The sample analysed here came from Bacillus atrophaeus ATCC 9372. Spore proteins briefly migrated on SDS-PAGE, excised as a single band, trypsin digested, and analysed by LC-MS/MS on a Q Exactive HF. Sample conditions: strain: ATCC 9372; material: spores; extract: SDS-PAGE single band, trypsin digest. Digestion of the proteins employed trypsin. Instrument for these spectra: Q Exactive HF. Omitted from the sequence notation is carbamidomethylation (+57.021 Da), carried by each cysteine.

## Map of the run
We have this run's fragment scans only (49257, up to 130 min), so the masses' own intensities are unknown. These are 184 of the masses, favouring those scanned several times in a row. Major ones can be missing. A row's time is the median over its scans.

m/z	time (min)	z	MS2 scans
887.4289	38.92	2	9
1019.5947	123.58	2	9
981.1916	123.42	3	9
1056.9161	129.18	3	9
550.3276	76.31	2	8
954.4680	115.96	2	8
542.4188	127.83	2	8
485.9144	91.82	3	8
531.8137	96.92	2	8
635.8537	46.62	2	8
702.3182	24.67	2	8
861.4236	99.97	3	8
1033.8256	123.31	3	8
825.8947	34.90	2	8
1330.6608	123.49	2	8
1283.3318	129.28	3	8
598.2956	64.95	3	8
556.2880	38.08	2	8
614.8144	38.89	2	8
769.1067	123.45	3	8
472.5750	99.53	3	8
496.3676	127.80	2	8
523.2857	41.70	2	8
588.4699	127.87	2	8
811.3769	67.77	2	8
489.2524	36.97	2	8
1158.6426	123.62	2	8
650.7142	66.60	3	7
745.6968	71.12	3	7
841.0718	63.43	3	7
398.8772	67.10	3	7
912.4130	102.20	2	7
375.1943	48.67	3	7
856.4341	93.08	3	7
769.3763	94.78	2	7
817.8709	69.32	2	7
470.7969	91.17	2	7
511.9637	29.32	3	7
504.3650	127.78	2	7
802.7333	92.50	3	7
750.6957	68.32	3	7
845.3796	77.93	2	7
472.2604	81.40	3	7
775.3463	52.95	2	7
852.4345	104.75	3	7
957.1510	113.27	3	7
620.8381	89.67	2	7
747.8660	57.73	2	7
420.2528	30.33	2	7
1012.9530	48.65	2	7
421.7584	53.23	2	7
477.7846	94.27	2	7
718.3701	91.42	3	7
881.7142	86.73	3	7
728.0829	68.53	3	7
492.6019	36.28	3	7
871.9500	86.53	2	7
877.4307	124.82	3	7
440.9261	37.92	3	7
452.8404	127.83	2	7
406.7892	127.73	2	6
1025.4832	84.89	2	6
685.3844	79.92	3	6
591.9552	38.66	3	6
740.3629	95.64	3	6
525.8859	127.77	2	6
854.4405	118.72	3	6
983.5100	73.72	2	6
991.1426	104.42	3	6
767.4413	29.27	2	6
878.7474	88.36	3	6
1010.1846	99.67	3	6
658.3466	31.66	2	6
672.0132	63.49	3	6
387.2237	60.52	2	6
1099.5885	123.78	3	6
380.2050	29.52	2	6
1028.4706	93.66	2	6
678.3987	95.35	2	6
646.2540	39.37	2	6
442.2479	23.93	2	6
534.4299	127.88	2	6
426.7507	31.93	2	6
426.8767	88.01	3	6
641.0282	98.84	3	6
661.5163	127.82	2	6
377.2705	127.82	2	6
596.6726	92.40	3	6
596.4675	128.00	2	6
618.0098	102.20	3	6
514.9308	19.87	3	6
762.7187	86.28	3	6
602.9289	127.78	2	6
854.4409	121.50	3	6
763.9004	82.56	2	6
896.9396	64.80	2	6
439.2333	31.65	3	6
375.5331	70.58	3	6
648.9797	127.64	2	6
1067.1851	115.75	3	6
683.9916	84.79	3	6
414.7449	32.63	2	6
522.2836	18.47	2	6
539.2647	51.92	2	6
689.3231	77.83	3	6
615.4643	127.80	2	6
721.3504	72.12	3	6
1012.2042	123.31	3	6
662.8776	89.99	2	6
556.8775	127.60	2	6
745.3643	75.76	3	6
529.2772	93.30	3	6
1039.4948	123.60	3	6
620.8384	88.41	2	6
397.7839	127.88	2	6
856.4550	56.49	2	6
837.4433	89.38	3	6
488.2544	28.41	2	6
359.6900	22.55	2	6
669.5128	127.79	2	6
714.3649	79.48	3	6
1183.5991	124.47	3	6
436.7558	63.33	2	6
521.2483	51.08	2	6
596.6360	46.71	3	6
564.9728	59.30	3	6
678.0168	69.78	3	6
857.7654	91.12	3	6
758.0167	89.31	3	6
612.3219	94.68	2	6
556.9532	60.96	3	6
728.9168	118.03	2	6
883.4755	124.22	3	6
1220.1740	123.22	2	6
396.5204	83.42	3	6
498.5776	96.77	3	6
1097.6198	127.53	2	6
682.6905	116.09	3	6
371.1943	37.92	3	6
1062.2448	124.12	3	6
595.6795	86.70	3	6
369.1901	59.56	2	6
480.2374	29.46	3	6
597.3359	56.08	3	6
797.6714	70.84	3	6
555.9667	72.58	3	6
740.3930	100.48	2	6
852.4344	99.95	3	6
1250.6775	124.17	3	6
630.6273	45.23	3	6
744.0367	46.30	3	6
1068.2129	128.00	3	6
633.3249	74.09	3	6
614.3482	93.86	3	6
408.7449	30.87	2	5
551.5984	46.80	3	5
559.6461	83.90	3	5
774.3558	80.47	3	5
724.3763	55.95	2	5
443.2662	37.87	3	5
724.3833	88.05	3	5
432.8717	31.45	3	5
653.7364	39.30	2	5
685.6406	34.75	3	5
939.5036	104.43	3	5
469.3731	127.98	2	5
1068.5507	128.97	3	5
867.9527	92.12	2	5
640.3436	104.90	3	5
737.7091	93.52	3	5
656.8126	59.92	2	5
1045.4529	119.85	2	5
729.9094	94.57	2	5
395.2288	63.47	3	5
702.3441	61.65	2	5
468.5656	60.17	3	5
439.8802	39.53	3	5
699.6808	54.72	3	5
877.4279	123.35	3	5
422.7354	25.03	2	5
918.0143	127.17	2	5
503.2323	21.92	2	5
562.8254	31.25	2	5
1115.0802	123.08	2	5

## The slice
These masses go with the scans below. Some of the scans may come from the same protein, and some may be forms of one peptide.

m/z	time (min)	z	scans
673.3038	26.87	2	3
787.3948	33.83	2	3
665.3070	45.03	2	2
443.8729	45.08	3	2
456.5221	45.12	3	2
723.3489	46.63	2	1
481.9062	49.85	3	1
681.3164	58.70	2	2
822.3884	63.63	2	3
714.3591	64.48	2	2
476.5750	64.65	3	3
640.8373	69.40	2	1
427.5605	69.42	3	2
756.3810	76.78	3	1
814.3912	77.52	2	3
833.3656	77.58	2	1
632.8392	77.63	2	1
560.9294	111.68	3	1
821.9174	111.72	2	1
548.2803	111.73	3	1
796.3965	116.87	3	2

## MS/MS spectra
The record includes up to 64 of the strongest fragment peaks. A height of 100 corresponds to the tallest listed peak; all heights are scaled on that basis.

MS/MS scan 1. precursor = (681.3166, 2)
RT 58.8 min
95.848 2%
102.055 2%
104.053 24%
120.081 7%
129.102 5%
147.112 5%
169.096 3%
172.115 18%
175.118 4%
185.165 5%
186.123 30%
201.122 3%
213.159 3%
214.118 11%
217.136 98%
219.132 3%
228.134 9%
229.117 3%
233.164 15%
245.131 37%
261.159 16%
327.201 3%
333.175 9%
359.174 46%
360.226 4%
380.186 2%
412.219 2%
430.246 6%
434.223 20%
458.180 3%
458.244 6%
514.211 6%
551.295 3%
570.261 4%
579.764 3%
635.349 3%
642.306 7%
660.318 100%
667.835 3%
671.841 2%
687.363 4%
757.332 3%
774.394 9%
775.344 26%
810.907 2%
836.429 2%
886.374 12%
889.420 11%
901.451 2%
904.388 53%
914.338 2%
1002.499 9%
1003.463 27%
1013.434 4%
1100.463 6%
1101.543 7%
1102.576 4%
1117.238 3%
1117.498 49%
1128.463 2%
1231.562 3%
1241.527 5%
Sequences that fit:
  MLNVEDPETGEK: near certain
Fragment assignments:
660.318 y6
217.136 a2
904.388 y8
1117.498 y10
359.174 b3
245.131 b2
186.123 int NV-CO
1003.463 y9
775.344 y7
104.053 Imm-M
434.223 y4
886.374 y8-H2O
214.118 int NV
228.134 int LN
333.175 y3
642.306 y6-H2O
458.244 b4
1100.463 y10-NH3
514.211 int PETGE
430.246 a4
147.112 y1
129.102 y1-H2O
570.261 b5-NH3
327.201 int LNV
201.122 int VE-CO
757.332 y7-H2O
229.117 int VE
102.055 Imm-E

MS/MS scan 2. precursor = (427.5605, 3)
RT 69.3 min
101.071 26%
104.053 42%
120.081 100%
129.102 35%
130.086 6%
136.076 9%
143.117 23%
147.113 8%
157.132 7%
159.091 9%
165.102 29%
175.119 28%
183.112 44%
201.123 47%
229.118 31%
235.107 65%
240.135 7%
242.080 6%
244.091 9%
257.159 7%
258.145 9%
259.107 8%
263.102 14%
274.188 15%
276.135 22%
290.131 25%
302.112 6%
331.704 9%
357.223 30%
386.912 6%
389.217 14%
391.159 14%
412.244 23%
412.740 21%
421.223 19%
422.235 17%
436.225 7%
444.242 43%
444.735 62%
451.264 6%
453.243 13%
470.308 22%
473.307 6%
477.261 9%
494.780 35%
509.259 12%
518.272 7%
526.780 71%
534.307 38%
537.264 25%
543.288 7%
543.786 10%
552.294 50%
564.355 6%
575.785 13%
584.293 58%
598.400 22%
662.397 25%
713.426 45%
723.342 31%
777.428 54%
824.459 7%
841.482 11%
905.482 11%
Sequences that fit:
  LDFQDKLM(+15.99)VR: near certain
Fragment assignments:
120.081 Imm-F
526.780 y8++
235.107 int DF-CO
444.735 y7-NH3++
584.293 y9++
777.428 y6
552.294 y9-CH4SO++
201.123 a2
713.426 y6-CH4SO
444.242 y7-H2O++
104.053 Imm-M
534.307 y4
494.780 y8-CH4SO++
229.118 b2
357.223 y3-CH4SO
175.119 y1
101.071 Imm-Q
662.397 y5
598.400 y5-CH4SO
276.135 int FQ
470.308 y4-CH4SO
421.223 y3
274.188 y2
389.217 y6++
391.159 int DFQ
263.102 int DF
453.243 y7++
575.785 y9-NH3++
841.482 y7-CH4SO
905.482 y7
244.091 int QD
331.704 y5++
257.159 y2-NH3
518.272 y8-NH3++

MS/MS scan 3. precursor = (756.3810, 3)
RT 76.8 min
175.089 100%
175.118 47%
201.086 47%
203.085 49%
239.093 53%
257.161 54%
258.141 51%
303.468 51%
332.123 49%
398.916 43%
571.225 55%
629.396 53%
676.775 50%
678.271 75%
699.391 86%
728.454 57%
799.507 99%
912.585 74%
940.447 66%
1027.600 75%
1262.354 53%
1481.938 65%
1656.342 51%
Sequences that fit:
  AMKEYHSM(+15.99)M(+15.99)VDIAVQLIQK: likely
  AM(+15.99)KEYHSMM(+15.99)VDIAVQLIQK: long shot
  AM(+15.99)KEYHSM(+15.99)MVDIAVQLIQK: long shot
These differ only in where the modification sits.
Fragment assignments (first sequence):
175.089 a2
799.507 y7
678.271 b11++
1027.600 y9
912.585 y8
940.447 b16++
728.454 y6
571.225 b9++
257.161 y2-H2O
629.396 y5
258.141 y2-NH3
203.085 b2

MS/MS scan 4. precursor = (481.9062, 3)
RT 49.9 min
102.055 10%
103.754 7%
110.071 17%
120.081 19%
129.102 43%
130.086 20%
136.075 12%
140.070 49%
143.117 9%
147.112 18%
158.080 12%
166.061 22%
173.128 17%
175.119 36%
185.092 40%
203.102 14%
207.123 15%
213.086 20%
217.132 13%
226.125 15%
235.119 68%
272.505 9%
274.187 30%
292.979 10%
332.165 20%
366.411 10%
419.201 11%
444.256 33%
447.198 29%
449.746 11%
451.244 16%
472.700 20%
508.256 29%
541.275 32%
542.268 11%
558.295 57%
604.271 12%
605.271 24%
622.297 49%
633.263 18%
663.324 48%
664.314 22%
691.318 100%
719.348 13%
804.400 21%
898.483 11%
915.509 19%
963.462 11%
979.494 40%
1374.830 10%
Sequences that fit:
  ETPHPFINSM(+15.99)VR: very likely
Fragment assignments:
691.318 b6-H2O
622.297 y5
979.494 y8
175.119 y1
444.256 y4-CH4SO
274.187 y2
447.198 b4-H2O
508.256 y4
605.271 y5-NH3
804.400 b7-H2O
213.086 b2-H2O
915.509 y8-CH4SO
120.081 Imm-F
110.071 Imm-H
203.102 a2
102.055 a1

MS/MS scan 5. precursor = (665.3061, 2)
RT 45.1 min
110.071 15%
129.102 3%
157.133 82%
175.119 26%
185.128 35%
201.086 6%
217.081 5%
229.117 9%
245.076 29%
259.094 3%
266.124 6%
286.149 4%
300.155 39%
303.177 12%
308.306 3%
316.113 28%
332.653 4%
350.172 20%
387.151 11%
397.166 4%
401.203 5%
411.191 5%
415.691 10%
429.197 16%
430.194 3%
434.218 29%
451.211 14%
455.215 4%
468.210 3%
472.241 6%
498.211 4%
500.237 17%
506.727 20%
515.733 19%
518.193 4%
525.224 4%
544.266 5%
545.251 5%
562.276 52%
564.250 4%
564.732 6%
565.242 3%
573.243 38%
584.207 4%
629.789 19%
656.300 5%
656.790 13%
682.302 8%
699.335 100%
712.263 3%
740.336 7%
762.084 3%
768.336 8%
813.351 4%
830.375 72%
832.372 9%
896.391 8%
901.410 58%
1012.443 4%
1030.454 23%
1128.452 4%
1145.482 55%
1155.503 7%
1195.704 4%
Sequences that fit:
  ALDEAMHQMQR: near certain
Fragment assignments:
699.335 y5
157.133 a2
830.375 y6
901.410 y7
1145.482 y9
562.276 y4
300.155 b3
573.243 y9++
185.128 b2
245.076 int DE
434.218 y3
316.113 int DEA
175.119 y1
1030.454 y8
350.172 y5++
506.727 y8-H2O++
629.789 y10++
515.733 y8++
500.237 b5
429.197 b4
110.071 Imm-H
451.211 y7++
656.790 precursor-NH3++
303.177 y2
415.691 y6++
229.117 int LD
768.336 b7
896.391 b8
682.302 y5-NH3
740.336 a7
472.241 a5
201.086 int EA
564.732 y9-NH3++
266.124 int HQ
217.081 int DE-CO
656.300 precursor-H2O++
411.191 b4-H2O
545.251 y4-NH3
401.203 a4
544.266 y4-H2O
397.166 int MHQ
813.351 y6-NH3
1012.443 y8-H2O
525.224 int HQMQ
286.149 y2-NH3
1128.452 y9-NH3

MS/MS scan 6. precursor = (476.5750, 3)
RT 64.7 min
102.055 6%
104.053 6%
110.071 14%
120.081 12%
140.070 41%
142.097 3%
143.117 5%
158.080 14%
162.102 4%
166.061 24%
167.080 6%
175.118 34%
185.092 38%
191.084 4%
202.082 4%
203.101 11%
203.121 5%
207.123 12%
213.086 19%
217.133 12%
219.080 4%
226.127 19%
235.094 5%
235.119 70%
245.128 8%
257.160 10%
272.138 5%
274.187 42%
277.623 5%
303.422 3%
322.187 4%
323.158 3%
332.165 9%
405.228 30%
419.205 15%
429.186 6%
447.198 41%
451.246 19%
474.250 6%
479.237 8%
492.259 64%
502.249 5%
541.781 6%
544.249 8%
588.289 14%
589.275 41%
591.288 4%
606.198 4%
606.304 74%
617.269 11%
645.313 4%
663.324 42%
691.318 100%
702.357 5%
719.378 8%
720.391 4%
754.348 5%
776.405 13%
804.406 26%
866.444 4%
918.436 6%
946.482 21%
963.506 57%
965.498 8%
Compared with scan 4, the neutral mass is about 15.99 Da lighter. Recurring here: that scan's y1 and y2. Moved by the same mass: scan 4's y4 to 492.259, y5 to 606.304, y8 to 963.506.
Sequences that fit:
  ETPHPFINSMVR: near certain
Fragment assignments:
691.318 b6-H2O
606.304 y5
235.119 int PH
492.259 y4
963.506 y8
274.187 y2
589.275 y5-NH3
447.198 b4-H2O
175.118 y1
405.228 y3
804.406 b7-H2O
946.482 y8-NH3
213.086 b2-H2O
588.289 y5-H2O
110.071 Imm-H
217.133 int PF-CO
207.123 int PH-CO
120.081 Imm-F
203.101 a2
257.160 y2-NH3
245.128 int PF
544.249 b5-H2O
479.237 int PHPF
719.378 y6
474.250 y4-H2O
102.055 a1
918.436 b8-H2O
104.053 Imm-M
541.781 y9-H2O++
203.121 y3++
702.357 y6-NH3
219.080 int SM
191.084 int SM-CO
202.082 int NS
866.444 y7

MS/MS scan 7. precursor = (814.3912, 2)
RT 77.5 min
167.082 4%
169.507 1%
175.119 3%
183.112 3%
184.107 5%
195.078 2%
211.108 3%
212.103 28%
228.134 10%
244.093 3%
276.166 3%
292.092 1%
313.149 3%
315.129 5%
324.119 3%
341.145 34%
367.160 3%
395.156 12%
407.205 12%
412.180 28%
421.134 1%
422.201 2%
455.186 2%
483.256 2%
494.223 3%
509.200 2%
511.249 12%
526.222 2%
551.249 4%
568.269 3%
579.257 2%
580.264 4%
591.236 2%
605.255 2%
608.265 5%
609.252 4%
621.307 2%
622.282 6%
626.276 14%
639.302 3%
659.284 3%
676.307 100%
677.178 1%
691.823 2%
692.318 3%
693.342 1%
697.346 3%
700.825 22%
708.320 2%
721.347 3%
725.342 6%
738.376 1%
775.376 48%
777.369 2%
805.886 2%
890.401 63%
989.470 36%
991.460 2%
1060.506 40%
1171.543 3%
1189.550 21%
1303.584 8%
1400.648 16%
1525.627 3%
Sequences that fit:
  LNPNEAVDVPGDMTR: near certain
Fragment assignments:
676.307 y6
890.401 y8
775.376 y7
1060.506 y10
989.470 y9
341.145 int PNE
212.103 int NP
412.180 int PNEA
700.825 y13++
1189.550 y11
1400.648 y13
626.276 int PNEAVD
407.205 y3
511.249 int PNEAV
228.134 b2
1303.584 y12
622.282 b6-NH3
184.107 int NP-CO
315.129 int NEA
551.249 b5-NH3
692.318 y13-NH3++
721.347 b7-NH3
659.284 y6-NH3
1171.543 y11-H2O
244.093 int NE
211.108 b2-NH3
639.302 b6
175.119 y1
276.166 y2
568.269 b5
579.257 y5
422.201 b4-NH3
691.823 y13-H2O++
455.186 int NPNE
738.376 b7

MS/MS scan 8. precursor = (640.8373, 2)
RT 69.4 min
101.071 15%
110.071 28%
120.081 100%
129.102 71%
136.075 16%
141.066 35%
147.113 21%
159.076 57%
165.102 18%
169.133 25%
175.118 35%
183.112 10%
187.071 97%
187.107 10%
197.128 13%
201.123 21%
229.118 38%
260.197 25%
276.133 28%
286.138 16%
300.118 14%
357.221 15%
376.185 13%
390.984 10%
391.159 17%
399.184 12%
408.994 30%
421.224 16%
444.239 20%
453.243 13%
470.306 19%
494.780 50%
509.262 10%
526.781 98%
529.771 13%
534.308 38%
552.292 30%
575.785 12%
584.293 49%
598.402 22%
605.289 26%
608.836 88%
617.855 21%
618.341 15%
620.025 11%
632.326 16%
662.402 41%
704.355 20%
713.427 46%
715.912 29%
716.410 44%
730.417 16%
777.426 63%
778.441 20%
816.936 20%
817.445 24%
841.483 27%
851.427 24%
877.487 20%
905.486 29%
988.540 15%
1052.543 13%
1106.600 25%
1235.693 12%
Same neutral mass as scan 2, at another charge and at about the same time. Shared peaks include scan 2's y3, y4, y5, y6, y7, y7++, y8++ and y9++.
Sequences that fit:
  LDFQDKLM(+15.99)VR: near certain
Fragment assignments:
120.081 Imm-F
526.781 y8++
608.836 precursor-CH4SO++
777.426 y6
494.780 y8-CH4SO++
584.293 y9++
713.427 y6-CH4SO
662.402 y5
534.308 y4
229.118 b2
175.118 y1
552.292 y9-CH4SO++
905.486 y7
841.483 y7-CH4SO
598.402 y5-CH4SO
201.123 a2
444.239 y7-H2O++
470.306 y4-CH4SO
391.159 int DFQ
632.326 precursor-NH3++
421.224 y3
101.071 Imm-Q
357.221 y3-CH4SO
376.185 b3
453.243 y7++
1052.543 y8
575.785 y9-NH3++

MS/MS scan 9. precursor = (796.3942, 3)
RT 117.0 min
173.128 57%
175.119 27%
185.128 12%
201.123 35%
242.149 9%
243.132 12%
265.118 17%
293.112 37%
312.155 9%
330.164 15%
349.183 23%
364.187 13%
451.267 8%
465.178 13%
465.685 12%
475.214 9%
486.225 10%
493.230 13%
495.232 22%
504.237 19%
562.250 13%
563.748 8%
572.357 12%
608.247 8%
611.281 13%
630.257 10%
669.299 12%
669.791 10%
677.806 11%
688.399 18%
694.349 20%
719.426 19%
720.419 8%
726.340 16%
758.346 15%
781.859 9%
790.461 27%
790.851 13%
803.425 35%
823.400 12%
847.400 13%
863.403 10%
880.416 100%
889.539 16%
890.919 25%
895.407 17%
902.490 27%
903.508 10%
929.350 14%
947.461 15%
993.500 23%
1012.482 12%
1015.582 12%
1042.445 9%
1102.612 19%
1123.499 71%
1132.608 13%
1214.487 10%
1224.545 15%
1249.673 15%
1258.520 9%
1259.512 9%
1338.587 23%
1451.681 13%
Sequences that fit:
  QFHHDIQTMFSLVDSIIAER: very likely
Fragment assignments:
803.425 y7
902.490 y8
175.119 y1
495.232 b8-H2O++
504.237 b8++
1102.612 y10
688.399 y6
1249.673 y11
1015.582 y9
677.806 b11-H2O++

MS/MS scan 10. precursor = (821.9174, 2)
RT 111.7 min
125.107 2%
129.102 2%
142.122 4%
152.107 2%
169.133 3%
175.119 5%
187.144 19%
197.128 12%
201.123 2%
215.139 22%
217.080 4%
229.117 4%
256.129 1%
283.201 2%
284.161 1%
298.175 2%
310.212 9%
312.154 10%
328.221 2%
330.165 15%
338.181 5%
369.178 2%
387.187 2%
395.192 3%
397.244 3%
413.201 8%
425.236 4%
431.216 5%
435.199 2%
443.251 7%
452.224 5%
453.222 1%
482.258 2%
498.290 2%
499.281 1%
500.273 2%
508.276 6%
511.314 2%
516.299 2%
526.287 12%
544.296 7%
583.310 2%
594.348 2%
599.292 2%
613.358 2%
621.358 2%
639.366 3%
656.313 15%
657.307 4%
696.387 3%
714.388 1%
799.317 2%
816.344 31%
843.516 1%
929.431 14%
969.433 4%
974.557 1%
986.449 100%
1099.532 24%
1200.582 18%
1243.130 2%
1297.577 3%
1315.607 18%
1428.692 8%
Sequences that fit:
  LTLDTIGLCGFNYR: near certain
Fragment assignments:
986.449 y8
816.344 y6
1099.532 y9
215.139 b2
187.144 a2
1200.582 y10
1315.607 y11
330.165 int TLD
656.313 y5
929.431 y7
197.128 b2-H2O
526.287 b5-H2O
312.154 int TLD-H2O
310.212 b3-H2O
1428.692 y12
544.296 b5
443.251 b4
175.119 y1
452.224 y3
431.216 int TLDT
338.181 y2
229.117 int LD
217.080 int DT
425.236 b4-H2O
639.366 b6-H2O
696.387 b7-H2O
201.123 int LD-CO
435.199 y3-NH3
599.292 y4
516.299 a5
387.187 int DTIG
799.317 y6-NH3
328.221 b3

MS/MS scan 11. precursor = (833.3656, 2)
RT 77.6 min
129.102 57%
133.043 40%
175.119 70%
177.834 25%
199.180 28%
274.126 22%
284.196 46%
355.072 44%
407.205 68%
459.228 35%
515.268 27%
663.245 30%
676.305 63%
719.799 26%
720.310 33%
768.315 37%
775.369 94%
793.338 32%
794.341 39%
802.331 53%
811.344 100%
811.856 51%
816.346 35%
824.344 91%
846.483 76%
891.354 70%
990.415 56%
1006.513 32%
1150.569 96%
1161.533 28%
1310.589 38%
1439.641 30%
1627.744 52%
Sequences that fit:
  LNPNEAVDVPGDMTR and a calcium ion in place of two protons (+37.947 Da), position not fixed by the fragments: toss-up
Fragment assignments:
775.369 y7
824.344 precursor-H2O++
891.354 b8
175.119 y1
407.205 y3
676.305 y6
990.415 b9
768.315 y14-NH3++
719.799 y13++

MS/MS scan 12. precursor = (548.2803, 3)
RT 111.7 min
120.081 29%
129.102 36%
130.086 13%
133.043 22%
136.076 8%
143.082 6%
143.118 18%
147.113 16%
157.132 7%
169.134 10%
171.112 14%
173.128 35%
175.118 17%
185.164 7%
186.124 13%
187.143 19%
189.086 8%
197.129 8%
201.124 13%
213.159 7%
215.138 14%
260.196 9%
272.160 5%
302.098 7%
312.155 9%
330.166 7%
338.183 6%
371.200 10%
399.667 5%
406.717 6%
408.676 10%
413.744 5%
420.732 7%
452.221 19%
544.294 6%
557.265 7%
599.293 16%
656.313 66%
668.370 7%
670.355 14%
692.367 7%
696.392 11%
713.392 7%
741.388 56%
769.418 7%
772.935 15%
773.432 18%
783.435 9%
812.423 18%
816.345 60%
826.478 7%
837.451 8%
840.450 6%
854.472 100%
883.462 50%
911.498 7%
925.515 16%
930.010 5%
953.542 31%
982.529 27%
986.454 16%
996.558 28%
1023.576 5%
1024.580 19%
The same neutral mass as scan 10, at another charge and at about the same time. Shared peaks include that scan's b5, y1, y2, y3, y4, y5, y6 and y8.
Sequences that fit:
  LTLDTIGLCGFNYR: near certain
Fragment assignments:
656.313 y5
816.345 y6
120.081 Imm-F
133.043 Imm-C(cam)
187.143 a2
452.221 y3
175.118 y1
986.454 y8
599.293 y4
215.138 b2
696.392 b7-H2O
408.676 y6++
312.155 int TLD-H2O
136.076 Imm-Y
197.129 b2-H2O
330.166 int TLD
338.183 y2
544.294 b5
272.160 int TIG

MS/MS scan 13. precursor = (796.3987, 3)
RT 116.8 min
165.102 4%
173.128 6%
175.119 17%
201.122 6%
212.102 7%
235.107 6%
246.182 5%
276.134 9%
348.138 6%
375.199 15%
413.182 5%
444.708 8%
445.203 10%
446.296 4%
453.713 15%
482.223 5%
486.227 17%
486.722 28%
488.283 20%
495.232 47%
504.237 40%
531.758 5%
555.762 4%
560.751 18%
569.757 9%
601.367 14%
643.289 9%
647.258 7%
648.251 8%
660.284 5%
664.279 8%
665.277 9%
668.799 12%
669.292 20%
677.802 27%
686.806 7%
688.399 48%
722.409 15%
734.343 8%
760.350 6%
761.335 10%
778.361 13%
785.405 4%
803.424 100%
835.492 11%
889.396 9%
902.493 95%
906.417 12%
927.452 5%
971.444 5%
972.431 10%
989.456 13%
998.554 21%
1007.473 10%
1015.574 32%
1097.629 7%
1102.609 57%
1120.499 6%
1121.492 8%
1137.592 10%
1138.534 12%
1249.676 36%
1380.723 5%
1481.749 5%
Same precursor as scan 9 and at about the same time. The peaks in common include that scan's b8++, y1, y6, y7, y8, y9, y10 and y11.
Sequences that fit:
  QFHHDIQTMFSLVDSIIAER: near certain
Fragment assignments:
803.424 y7
902.493 y8
1102.609 y10
688.399 y6
495.232 b8-H2O++
504.237 b8++
1249.676 y11
1015.574 y9
677.802 b11-H2O++
998.554 y9-NH3
488.283 y4
560.751 b9-H2O++
175.119 y1
453.713 b7++
375.199 y3
601.367 y5
778.361 b6
989.456 b8-H2O
906.417 b7
445.203 b7-NH3++
761.335 b6-NH3
1007.473 b8
643.289 b10++
889.396 b7-NH3
665.277 b5
569.757 b9++
276.134 b2
734.343 b12-H2O++
1121.492 b9-NH3
444.708 b7-H2O++
648.251 b5-NH3
686.806 b11++
201.122 int SL
1120.499 b9-H2O
173.128 int SL-CO
235.107 int FS
760.350 b6-H2O
1380.723 y12
1481.749 y13
785.405 y7-H2O

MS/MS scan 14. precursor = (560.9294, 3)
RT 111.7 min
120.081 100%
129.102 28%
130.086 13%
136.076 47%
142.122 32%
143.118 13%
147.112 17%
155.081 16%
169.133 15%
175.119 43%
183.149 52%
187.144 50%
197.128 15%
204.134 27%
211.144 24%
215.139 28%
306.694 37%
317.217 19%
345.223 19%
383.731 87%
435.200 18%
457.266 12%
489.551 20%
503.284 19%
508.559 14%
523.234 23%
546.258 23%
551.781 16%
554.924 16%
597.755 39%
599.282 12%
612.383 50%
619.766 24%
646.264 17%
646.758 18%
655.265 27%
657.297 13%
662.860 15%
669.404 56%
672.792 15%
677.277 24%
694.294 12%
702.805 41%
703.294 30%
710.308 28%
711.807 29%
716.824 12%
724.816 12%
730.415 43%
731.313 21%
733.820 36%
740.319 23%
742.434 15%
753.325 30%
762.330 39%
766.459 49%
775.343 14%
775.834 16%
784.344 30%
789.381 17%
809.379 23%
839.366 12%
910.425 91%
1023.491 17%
Sequences that fit:
  LTLDTIGLCGFNYR + a calcium ion in place of two protons (+37.947 Da) (site open): toss-up
Fragment assignments:
120.081 Imm-F
187.144 a2
136.076 Imm-Y
175.119 y1
733.820 y12++
784.344 y13++
215.139 b2
677.277 y11++
523.234 y13+++
489.551 y12+++
435.200 y3-NH3
775.834 y13-NH3++
554.924 precursor-H2O+++
197.128 b2-H2O
775.343 y13-H2O++
599.282 y4
724.816 y12-H2O++

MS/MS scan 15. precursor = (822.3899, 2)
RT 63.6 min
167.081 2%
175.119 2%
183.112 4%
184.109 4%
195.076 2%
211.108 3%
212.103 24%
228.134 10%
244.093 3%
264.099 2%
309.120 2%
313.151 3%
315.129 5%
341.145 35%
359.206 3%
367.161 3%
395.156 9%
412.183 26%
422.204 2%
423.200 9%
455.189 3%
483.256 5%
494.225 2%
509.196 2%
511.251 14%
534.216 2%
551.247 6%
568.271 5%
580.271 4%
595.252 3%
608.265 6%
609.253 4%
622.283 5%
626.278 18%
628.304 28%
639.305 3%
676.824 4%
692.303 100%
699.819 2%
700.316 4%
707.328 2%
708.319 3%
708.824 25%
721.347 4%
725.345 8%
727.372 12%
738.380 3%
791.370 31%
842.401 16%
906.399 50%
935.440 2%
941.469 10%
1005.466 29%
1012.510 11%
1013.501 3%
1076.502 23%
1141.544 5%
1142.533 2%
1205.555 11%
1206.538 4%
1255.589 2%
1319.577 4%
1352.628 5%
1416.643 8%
Against scan 7, the neutral mass is about 16.00 Da heavier. Shared peaks include that scan's b2, b5, b6, b7 and y1. Moved by the same mass: that scan's y3 to 423.200, y5 to 595.252, y6 to 692.303, y7 to 791.370, y8 to 906.399.
Sequences that fit:
  LNPNEAVDVPGDM(+15.99)TR: near certain
Fragment assignments:
692.303 y6
906.399 y8
341.145 int PNE
791.370 y7
1005.466 y9
628.304 y6-CH4SO
412.183 int PNEA
708.824 y13++
212.103 int NP
1076.502 y10
626.278 int PNEAVD
842.401 y8-CH4SO
511.251 int PNEAV
727.372 y7-CH4SO
1205.555 y11
1012.510 y10-CH4SO
228.134 b2
941.469 y9-CH4SO
423.200 y3
1416.643 y13
551.247 b5-NH3
622.283 b6-NH3
1141.544 y11-CH4SO
315.129 int NEA
568.271 b5
1319.577 y12
721.347 b7-NH3
184.109 int NP-CO
676.824 y13-CH4SO++
700.316 y13-NH3++
211.108 b2-NH3
595.252 y5
639.305 b6
455.189 int NPNE
738.380 b7
359.206 y3-CH4SO
244.093 int NE
175.119 y1
699.819 y13-H2O++
1255.589 y12-CH4SO
422.204 b4-NH3
935.440 b9-NH3

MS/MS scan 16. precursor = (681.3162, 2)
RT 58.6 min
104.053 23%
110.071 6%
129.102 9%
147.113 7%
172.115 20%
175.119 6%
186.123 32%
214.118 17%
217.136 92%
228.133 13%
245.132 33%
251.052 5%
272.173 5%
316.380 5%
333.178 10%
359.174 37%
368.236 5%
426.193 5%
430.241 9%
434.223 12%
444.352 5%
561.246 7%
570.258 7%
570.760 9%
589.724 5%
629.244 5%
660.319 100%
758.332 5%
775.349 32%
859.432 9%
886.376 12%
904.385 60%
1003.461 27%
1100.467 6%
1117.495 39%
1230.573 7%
Same precursor as scan 1 and at about the same time. The peaks in common include scan 1's y1, y3, y4, y6, y7, y8, y9 and y10.
Sequences that fit:
  MLNVEDPETGEK: near certain
Fragment assignments:
660.319 y6
217.136 a2
904.385 y8
1117.495 y10
359.174 b3
245.132 b2
775.349 y7
186.123 int NV-CO
1003.461 y9
104.053 Imm-M
214.118 int NV
228.133 int LN
886.376 y8-H2O
434.223 y4
333.178 y3
129.102 y1-H2O
570.258 b5-NH3
147.113 y1
1230.573 y11
1100.467 y10-NH3
758.332 y7-NH3

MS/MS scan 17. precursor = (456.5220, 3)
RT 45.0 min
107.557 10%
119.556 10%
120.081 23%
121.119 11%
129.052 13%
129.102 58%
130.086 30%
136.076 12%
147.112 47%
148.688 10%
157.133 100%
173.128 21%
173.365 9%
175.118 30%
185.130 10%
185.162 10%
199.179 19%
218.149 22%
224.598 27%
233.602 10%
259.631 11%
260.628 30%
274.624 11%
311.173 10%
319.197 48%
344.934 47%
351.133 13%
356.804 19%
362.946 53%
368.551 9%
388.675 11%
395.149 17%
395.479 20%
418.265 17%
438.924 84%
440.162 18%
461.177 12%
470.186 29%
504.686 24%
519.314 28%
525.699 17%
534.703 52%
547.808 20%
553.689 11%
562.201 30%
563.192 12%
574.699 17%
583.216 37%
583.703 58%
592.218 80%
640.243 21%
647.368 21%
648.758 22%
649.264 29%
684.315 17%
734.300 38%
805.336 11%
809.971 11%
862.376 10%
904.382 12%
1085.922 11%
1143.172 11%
Sequences that fit:
  ALDEAMHQMQR and a calcium ion in place of two protons (+37.947 Da), position not fixed by the fragments: long shot
Fragment assignments:
157.133 a2
592.218 y9++
583.703 y9-NH3++
534.703 y8++
583.216 y9-H2O++
175.118 y1
649.264 y10++ iso1
648.758 y10++
640.243 y10-NH3++
395.479 y9+++ iso1
356.804 y8+++
395.149 y9+++
525.699 y8-H2O++
185.130 b2

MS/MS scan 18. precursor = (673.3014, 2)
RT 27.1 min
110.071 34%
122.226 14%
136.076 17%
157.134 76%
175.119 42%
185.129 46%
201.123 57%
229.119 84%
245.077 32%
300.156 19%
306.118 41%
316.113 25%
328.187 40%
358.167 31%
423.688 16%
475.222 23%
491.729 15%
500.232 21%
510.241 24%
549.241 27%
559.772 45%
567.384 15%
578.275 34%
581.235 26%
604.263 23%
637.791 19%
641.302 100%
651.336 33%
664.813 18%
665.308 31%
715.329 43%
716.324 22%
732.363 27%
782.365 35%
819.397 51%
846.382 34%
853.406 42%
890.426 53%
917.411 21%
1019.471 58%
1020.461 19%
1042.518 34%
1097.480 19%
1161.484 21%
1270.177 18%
Against scan 5, the neutral mass is about 15.99 Da heavier. The peaks in common include scan 5's b2, b3, b5 and y1. Moved by the same mass, divided by the ion's charge: that scan's y4 to 578.275, y5 to 715.329, y5++ to 358.167, y6 to 846.382, y6++ to 423.688.
Sequences that fit:
  ALDEAMHQM(+15.99)QR: near certain
Fragment assignments:
641.302 precursor-CH4SO++
157.134 a2
185.129 b2
715.329 y5
175.119 y1
853.406 y7-CH4SO
578.275 y4
110.071 Imm-H
846.382 y6
651.336 y5-CH4SO
358.167 y5++
549.241 y9-CH4SO++
581.235 y9++
316.113 int DEA
500.232 b5
1161.484 y9
917.411 y7
637.791 y10++
300.156 b3
1097.480 y9-CH4SO
423.688 y6++
Further peaks fit a co-eluting peptide: DIVEASKEGNER/2 at m/z 673.83, with b2 229.119, b3 328.187, y6 732.363, y7 819.397, y9 1019.471

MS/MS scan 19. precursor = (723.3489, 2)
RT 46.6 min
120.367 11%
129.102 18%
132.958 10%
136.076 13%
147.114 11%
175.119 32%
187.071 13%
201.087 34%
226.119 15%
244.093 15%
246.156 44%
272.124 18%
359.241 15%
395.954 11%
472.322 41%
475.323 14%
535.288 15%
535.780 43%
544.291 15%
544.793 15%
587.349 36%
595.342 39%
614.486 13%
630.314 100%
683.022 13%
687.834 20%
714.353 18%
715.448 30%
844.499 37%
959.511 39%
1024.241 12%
Sequences that fit:
  ADGDQDEKDLLAR: near certain
Fragment assignments:
630.314 y11++
246.156 y2
535.780 y9-NH3++
472.322 y4
959.511 y8
844.499 y7
587.349 y5
175.119 y1
715.448 y6
687.834 y12++
714.353 precursor-H2O++
544.793 y9++ iso1
244.093 b3
535.288 y9-H2O++
544.291 y9++
359.241 y3
187.071 b2

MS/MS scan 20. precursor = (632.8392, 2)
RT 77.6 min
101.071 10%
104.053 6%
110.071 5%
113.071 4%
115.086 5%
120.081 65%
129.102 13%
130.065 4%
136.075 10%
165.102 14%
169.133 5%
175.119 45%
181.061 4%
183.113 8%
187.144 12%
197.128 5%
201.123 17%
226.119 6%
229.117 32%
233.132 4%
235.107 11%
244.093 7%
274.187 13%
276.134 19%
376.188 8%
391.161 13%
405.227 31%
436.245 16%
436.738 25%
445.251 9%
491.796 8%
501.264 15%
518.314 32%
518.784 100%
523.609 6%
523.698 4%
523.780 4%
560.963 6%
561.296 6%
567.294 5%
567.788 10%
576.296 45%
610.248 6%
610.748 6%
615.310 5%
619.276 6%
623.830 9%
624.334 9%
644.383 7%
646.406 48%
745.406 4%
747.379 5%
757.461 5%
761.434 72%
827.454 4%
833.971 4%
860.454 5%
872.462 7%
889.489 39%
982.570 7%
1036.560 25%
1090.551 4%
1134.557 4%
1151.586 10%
Against scan 2, the neutral mass is about 16.00 Da lighter. The peaks in common include scan 2's b2, y1 and y2. Shifted by that mass: that scan's y3 to 405.227, y4 to 518.314, y5 to 646.406, y6 to 761.434, y7 to 889.489.
Sequences that fit:
  LDFQDKLMVR: near certain
Fragment assignments:
518.784 y8++
761.434 y6
120.081 Imm-F
646.406 y5
576.296 y9++
175.119 y1
889.489 y7
518.314 y4
229.117 b2
405.227 y3
436.738 y7-NH3++
1036.560 y8
276.134 int FQ
201.123 a2
436.245 y7-H2O++
391.161 int DFQ
274.187 y2
1151.586 y9
101.071 Imm-Q
567.788 y9-NH3++
624.334 precursor-NH3++
623.830 precursor-H2O++
445.251 y7++
376.188 b3
872.462 y7-NH3
244.093 int QD
104.053 Imm-M
619.276 b5
567.294 y9-H2O++
860.454 b7
1090.551 b9
1134.557 y9-NH3

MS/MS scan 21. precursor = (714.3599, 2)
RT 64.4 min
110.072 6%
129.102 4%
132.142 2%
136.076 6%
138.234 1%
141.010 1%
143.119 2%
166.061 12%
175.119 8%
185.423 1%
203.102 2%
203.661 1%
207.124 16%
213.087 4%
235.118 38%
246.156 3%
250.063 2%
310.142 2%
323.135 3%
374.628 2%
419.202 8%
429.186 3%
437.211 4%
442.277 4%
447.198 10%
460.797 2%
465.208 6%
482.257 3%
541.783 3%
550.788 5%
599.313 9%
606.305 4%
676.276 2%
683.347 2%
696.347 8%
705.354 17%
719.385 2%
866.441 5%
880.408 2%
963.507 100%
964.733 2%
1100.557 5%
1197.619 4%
Same neutral mass as scan 6, at another charge and at about the same time. Shared peaks include that scan's y1, y5, y6 and y8.
Sequences that fit:
  ETPHPFINSMVR: near certain
Fragment assignments:
963.507 y8
235.118 int PH
705.354 precursor-H2O++
207.124 int PH-CO
447.198 b4-H2O
599.313 y10++
175.119 y1
110.072 Imm-H
465.208 b4
1100.557 y9
550.788 y9++
606.305 y5
1197.619 y10
213.087 b2-H2O
437.211 a4
541.783 y9-H2O++
482.257 y8++
719.385 y6
310.142 b3-H2O
203.102 a2

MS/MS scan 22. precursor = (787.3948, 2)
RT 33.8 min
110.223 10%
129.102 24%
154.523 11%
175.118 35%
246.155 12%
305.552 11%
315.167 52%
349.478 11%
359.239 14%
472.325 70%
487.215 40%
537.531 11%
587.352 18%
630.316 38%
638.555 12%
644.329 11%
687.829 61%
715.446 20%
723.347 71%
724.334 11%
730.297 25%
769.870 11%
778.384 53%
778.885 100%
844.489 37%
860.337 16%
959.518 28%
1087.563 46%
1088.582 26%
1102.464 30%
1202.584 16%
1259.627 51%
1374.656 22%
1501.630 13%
Relative to scan 19, the neutral mass is about 128.09 Da heavier. The peaks in common include that scan's y3, y4, y5, y6, y7, y8, y11++ and y12++. Moved by the same mass: that scan's b2 to 315.167 (b3 here).
Sequences that fit:
  KADGDQDEKDLLAR: near certain
Fragment assignments:
778.885 precursor-NH3++
723.347 y13++
472.325 y4
687.829 y12++
778.384 precursor-H2O++
315.167 b3
1259.627 y11
1087.563 y9
487.215 b5
630.316 y11++
844.489 y7
175.118 y1
1102.464 b10
959.518 y8
730.297 b7
1374.656 y12
715.446 y6
587.352 y5
1202.584 y10
359.239 y3
246.155 y2

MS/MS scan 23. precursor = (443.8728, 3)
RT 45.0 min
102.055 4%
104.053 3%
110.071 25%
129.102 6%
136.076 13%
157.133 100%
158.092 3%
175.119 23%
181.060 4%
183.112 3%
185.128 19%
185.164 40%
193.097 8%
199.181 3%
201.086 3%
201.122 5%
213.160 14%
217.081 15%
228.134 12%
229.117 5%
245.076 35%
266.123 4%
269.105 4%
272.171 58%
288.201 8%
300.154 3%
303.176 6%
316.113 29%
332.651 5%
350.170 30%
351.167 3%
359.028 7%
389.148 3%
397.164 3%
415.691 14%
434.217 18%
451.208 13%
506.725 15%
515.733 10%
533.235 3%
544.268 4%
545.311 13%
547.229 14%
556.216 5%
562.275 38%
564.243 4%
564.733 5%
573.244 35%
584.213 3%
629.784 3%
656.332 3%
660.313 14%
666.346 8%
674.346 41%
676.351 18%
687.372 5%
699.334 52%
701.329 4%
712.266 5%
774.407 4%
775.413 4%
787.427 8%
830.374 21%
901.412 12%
Same neutral mass as scan 5, at another charge and at about the same time. Shared peaks include that scan's y5++, y6, y6++, y7, y7++, y8++, y9++ and y10++.
Sequences that fit:
  ALDEAMHQMQR: near certain
Fragment assignments:
157.133 a2
699.334 y5
562.275 y4
573.244 y9++
245.076 int DE
350.170 y5++
316.113 int DEA
110.071 Imm-H
175.119 y1
830.374 y6
185.128 b2
434.217 y3
217.081 int DE-CO
506.725 y8-H2O++
415.691 y6++
451.208 y7++
901.412 y7
515.733 y8++
303.176 y2
564.733 y9-NH3++
229.117 int LD
201.122 int LD-CO
102.055 Imm-E
269.105 int MH
564.243 y9-H2O++
544.268 y4-H2O
266.123 int HQ
397.164 int MHQ
158.092 y1-NH3
201.086 int EA
629.784 y10++
104.053 Imm-M
300.154 b3

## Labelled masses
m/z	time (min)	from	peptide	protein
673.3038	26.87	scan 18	ALDEAMHQM(+15.99)QR	Bifunctional cytochrome P450/NADPH--P450 reductase (A0ABN3Z921)
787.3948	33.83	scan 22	KADGDQDEKDLLAR	Bifunctional cytochrome P450/NADPH--P450 reductase (A0ABN3Z921)
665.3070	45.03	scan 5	ALDEAMHQMQR	Bifunctional cytochrome P450/NADPH--P450 reductase (A0ABN3Z921)
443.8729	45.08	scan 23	ALDEAMHQMQR	Bifunctional cytochrome P450/NADPH--P450 reductase (A0ABN3Z921)
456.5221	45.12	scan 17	ALDEAMHQMQR with a calcium ion in place of two protons (+37.947 Da); the site is not settled (only a guess)	Bifunctional cytochrome P450/NADPH--P450 reductase (A0ABN3Z921), if the peptide is right
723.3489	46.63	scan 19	ADGDQDEKDLLAR	Bifunctional cytochrome P450/NADPH--P450 reductase (A0ABN3Z921)
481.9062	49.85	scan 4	ETPHPFINSM(+15.99)VR	Bifunctional cytochrome P450/NADPH--P450 reductase (A0ABN3Z921)
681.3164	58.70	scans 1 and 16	MLNVEDPETGEK	Bifunctional cytochrome P450/NADPH--P450 reductase (A0ABN3Z921)
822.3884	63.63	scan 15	LNPNEAVDVPGDM(+15.99)TR	Bifunctional cytochrome P450/NADPH--P450 reductase (A0ABN3Z921)
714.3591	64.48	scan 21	ETPHPFINSMVR	Bifunctional cytochrome P450/NADPH--P450 reductase (A0ABN3Z921)
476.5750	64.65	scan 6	ETPHPFINSMVR	Bifunctional cytochrome P450/NADPH--P450 reductase (A0ABN3Z921)
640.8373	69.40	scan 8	LDFQDKLM(+15.99)VR	Bifunctional cytochrome P450/NADPH--P450 reductase (A0ABN3Z921)
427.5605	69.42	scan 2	LDFQDKLM(+15.99)VR	Bifunctional cytochrome P450/NADPH--P450 reductase (A0ABN3Z921)
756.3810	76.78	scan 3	AMKEYHSM(+15.99)M(+15.99)VDIAVQLIQK (site uncertain)	Bifunctional cytochrome P450/NADPH--P450 reductase (A0ABN3Z921)
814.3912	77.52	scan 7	LNPNEAVDVPGDMTR	Bifunctional cytochrome P450/NADPH--P450 reductase (A0ABN3Z921)
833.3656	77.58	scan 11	LNPNEAVDVPGDMTR + a calcium ion in place of two protons (+37.947 Da) (site open) (only a guess)	Bifunctional cytochrome P450/NADPH--P450 reductase (A0ABN3Z921), if the peptide is right
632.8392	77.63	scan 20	LDFQDKLMVR	Bifunctional cytochrome P450/NADPH--P450 reductase (A0ABN3Z921)
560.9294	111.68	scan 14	LTLDTIGLCGFNYR and a calcium ion in place of two protons (+37.947 Da), position not fixed by the fragments (only a guess)	Bifunctional cytochrome P450/NADPH--P450 reductase (A0ABN3Z921), if the peptide is right
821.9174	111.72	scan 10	LTLDTIGLCGFNYR	Bifunctional cytochrome P450/NADPH--P450 reductase (A0ABN3Z921)
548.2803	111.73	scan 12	LTLDTIGLCGFNYR	Bifunctional cytochrome P450/NADPH--P450 reductase (A0ABN3Z921)
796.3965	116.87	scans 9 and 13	QFHHDIQTMFSLVDSIIAER	Bifunctional cytochrome P450/NADPH--P450 reductase (A0ABN3Z921)

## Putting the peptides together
- Scans 1, 2, 3, 4, 5, 6, 7, 8, 9, 10, 12, 13, 15, 16, 18, 19, 20, 21, 22 and 23: 10 peptides of Bifunctional cytochrome P450/NADPH--P450 reductase (BATR1942_01195, A0ABN3Z921). These scans cover residues 113-131, 135-163, 170-202 and 206-251 of its 1061 residues. Scans 11, 14 and 17 may belong here too.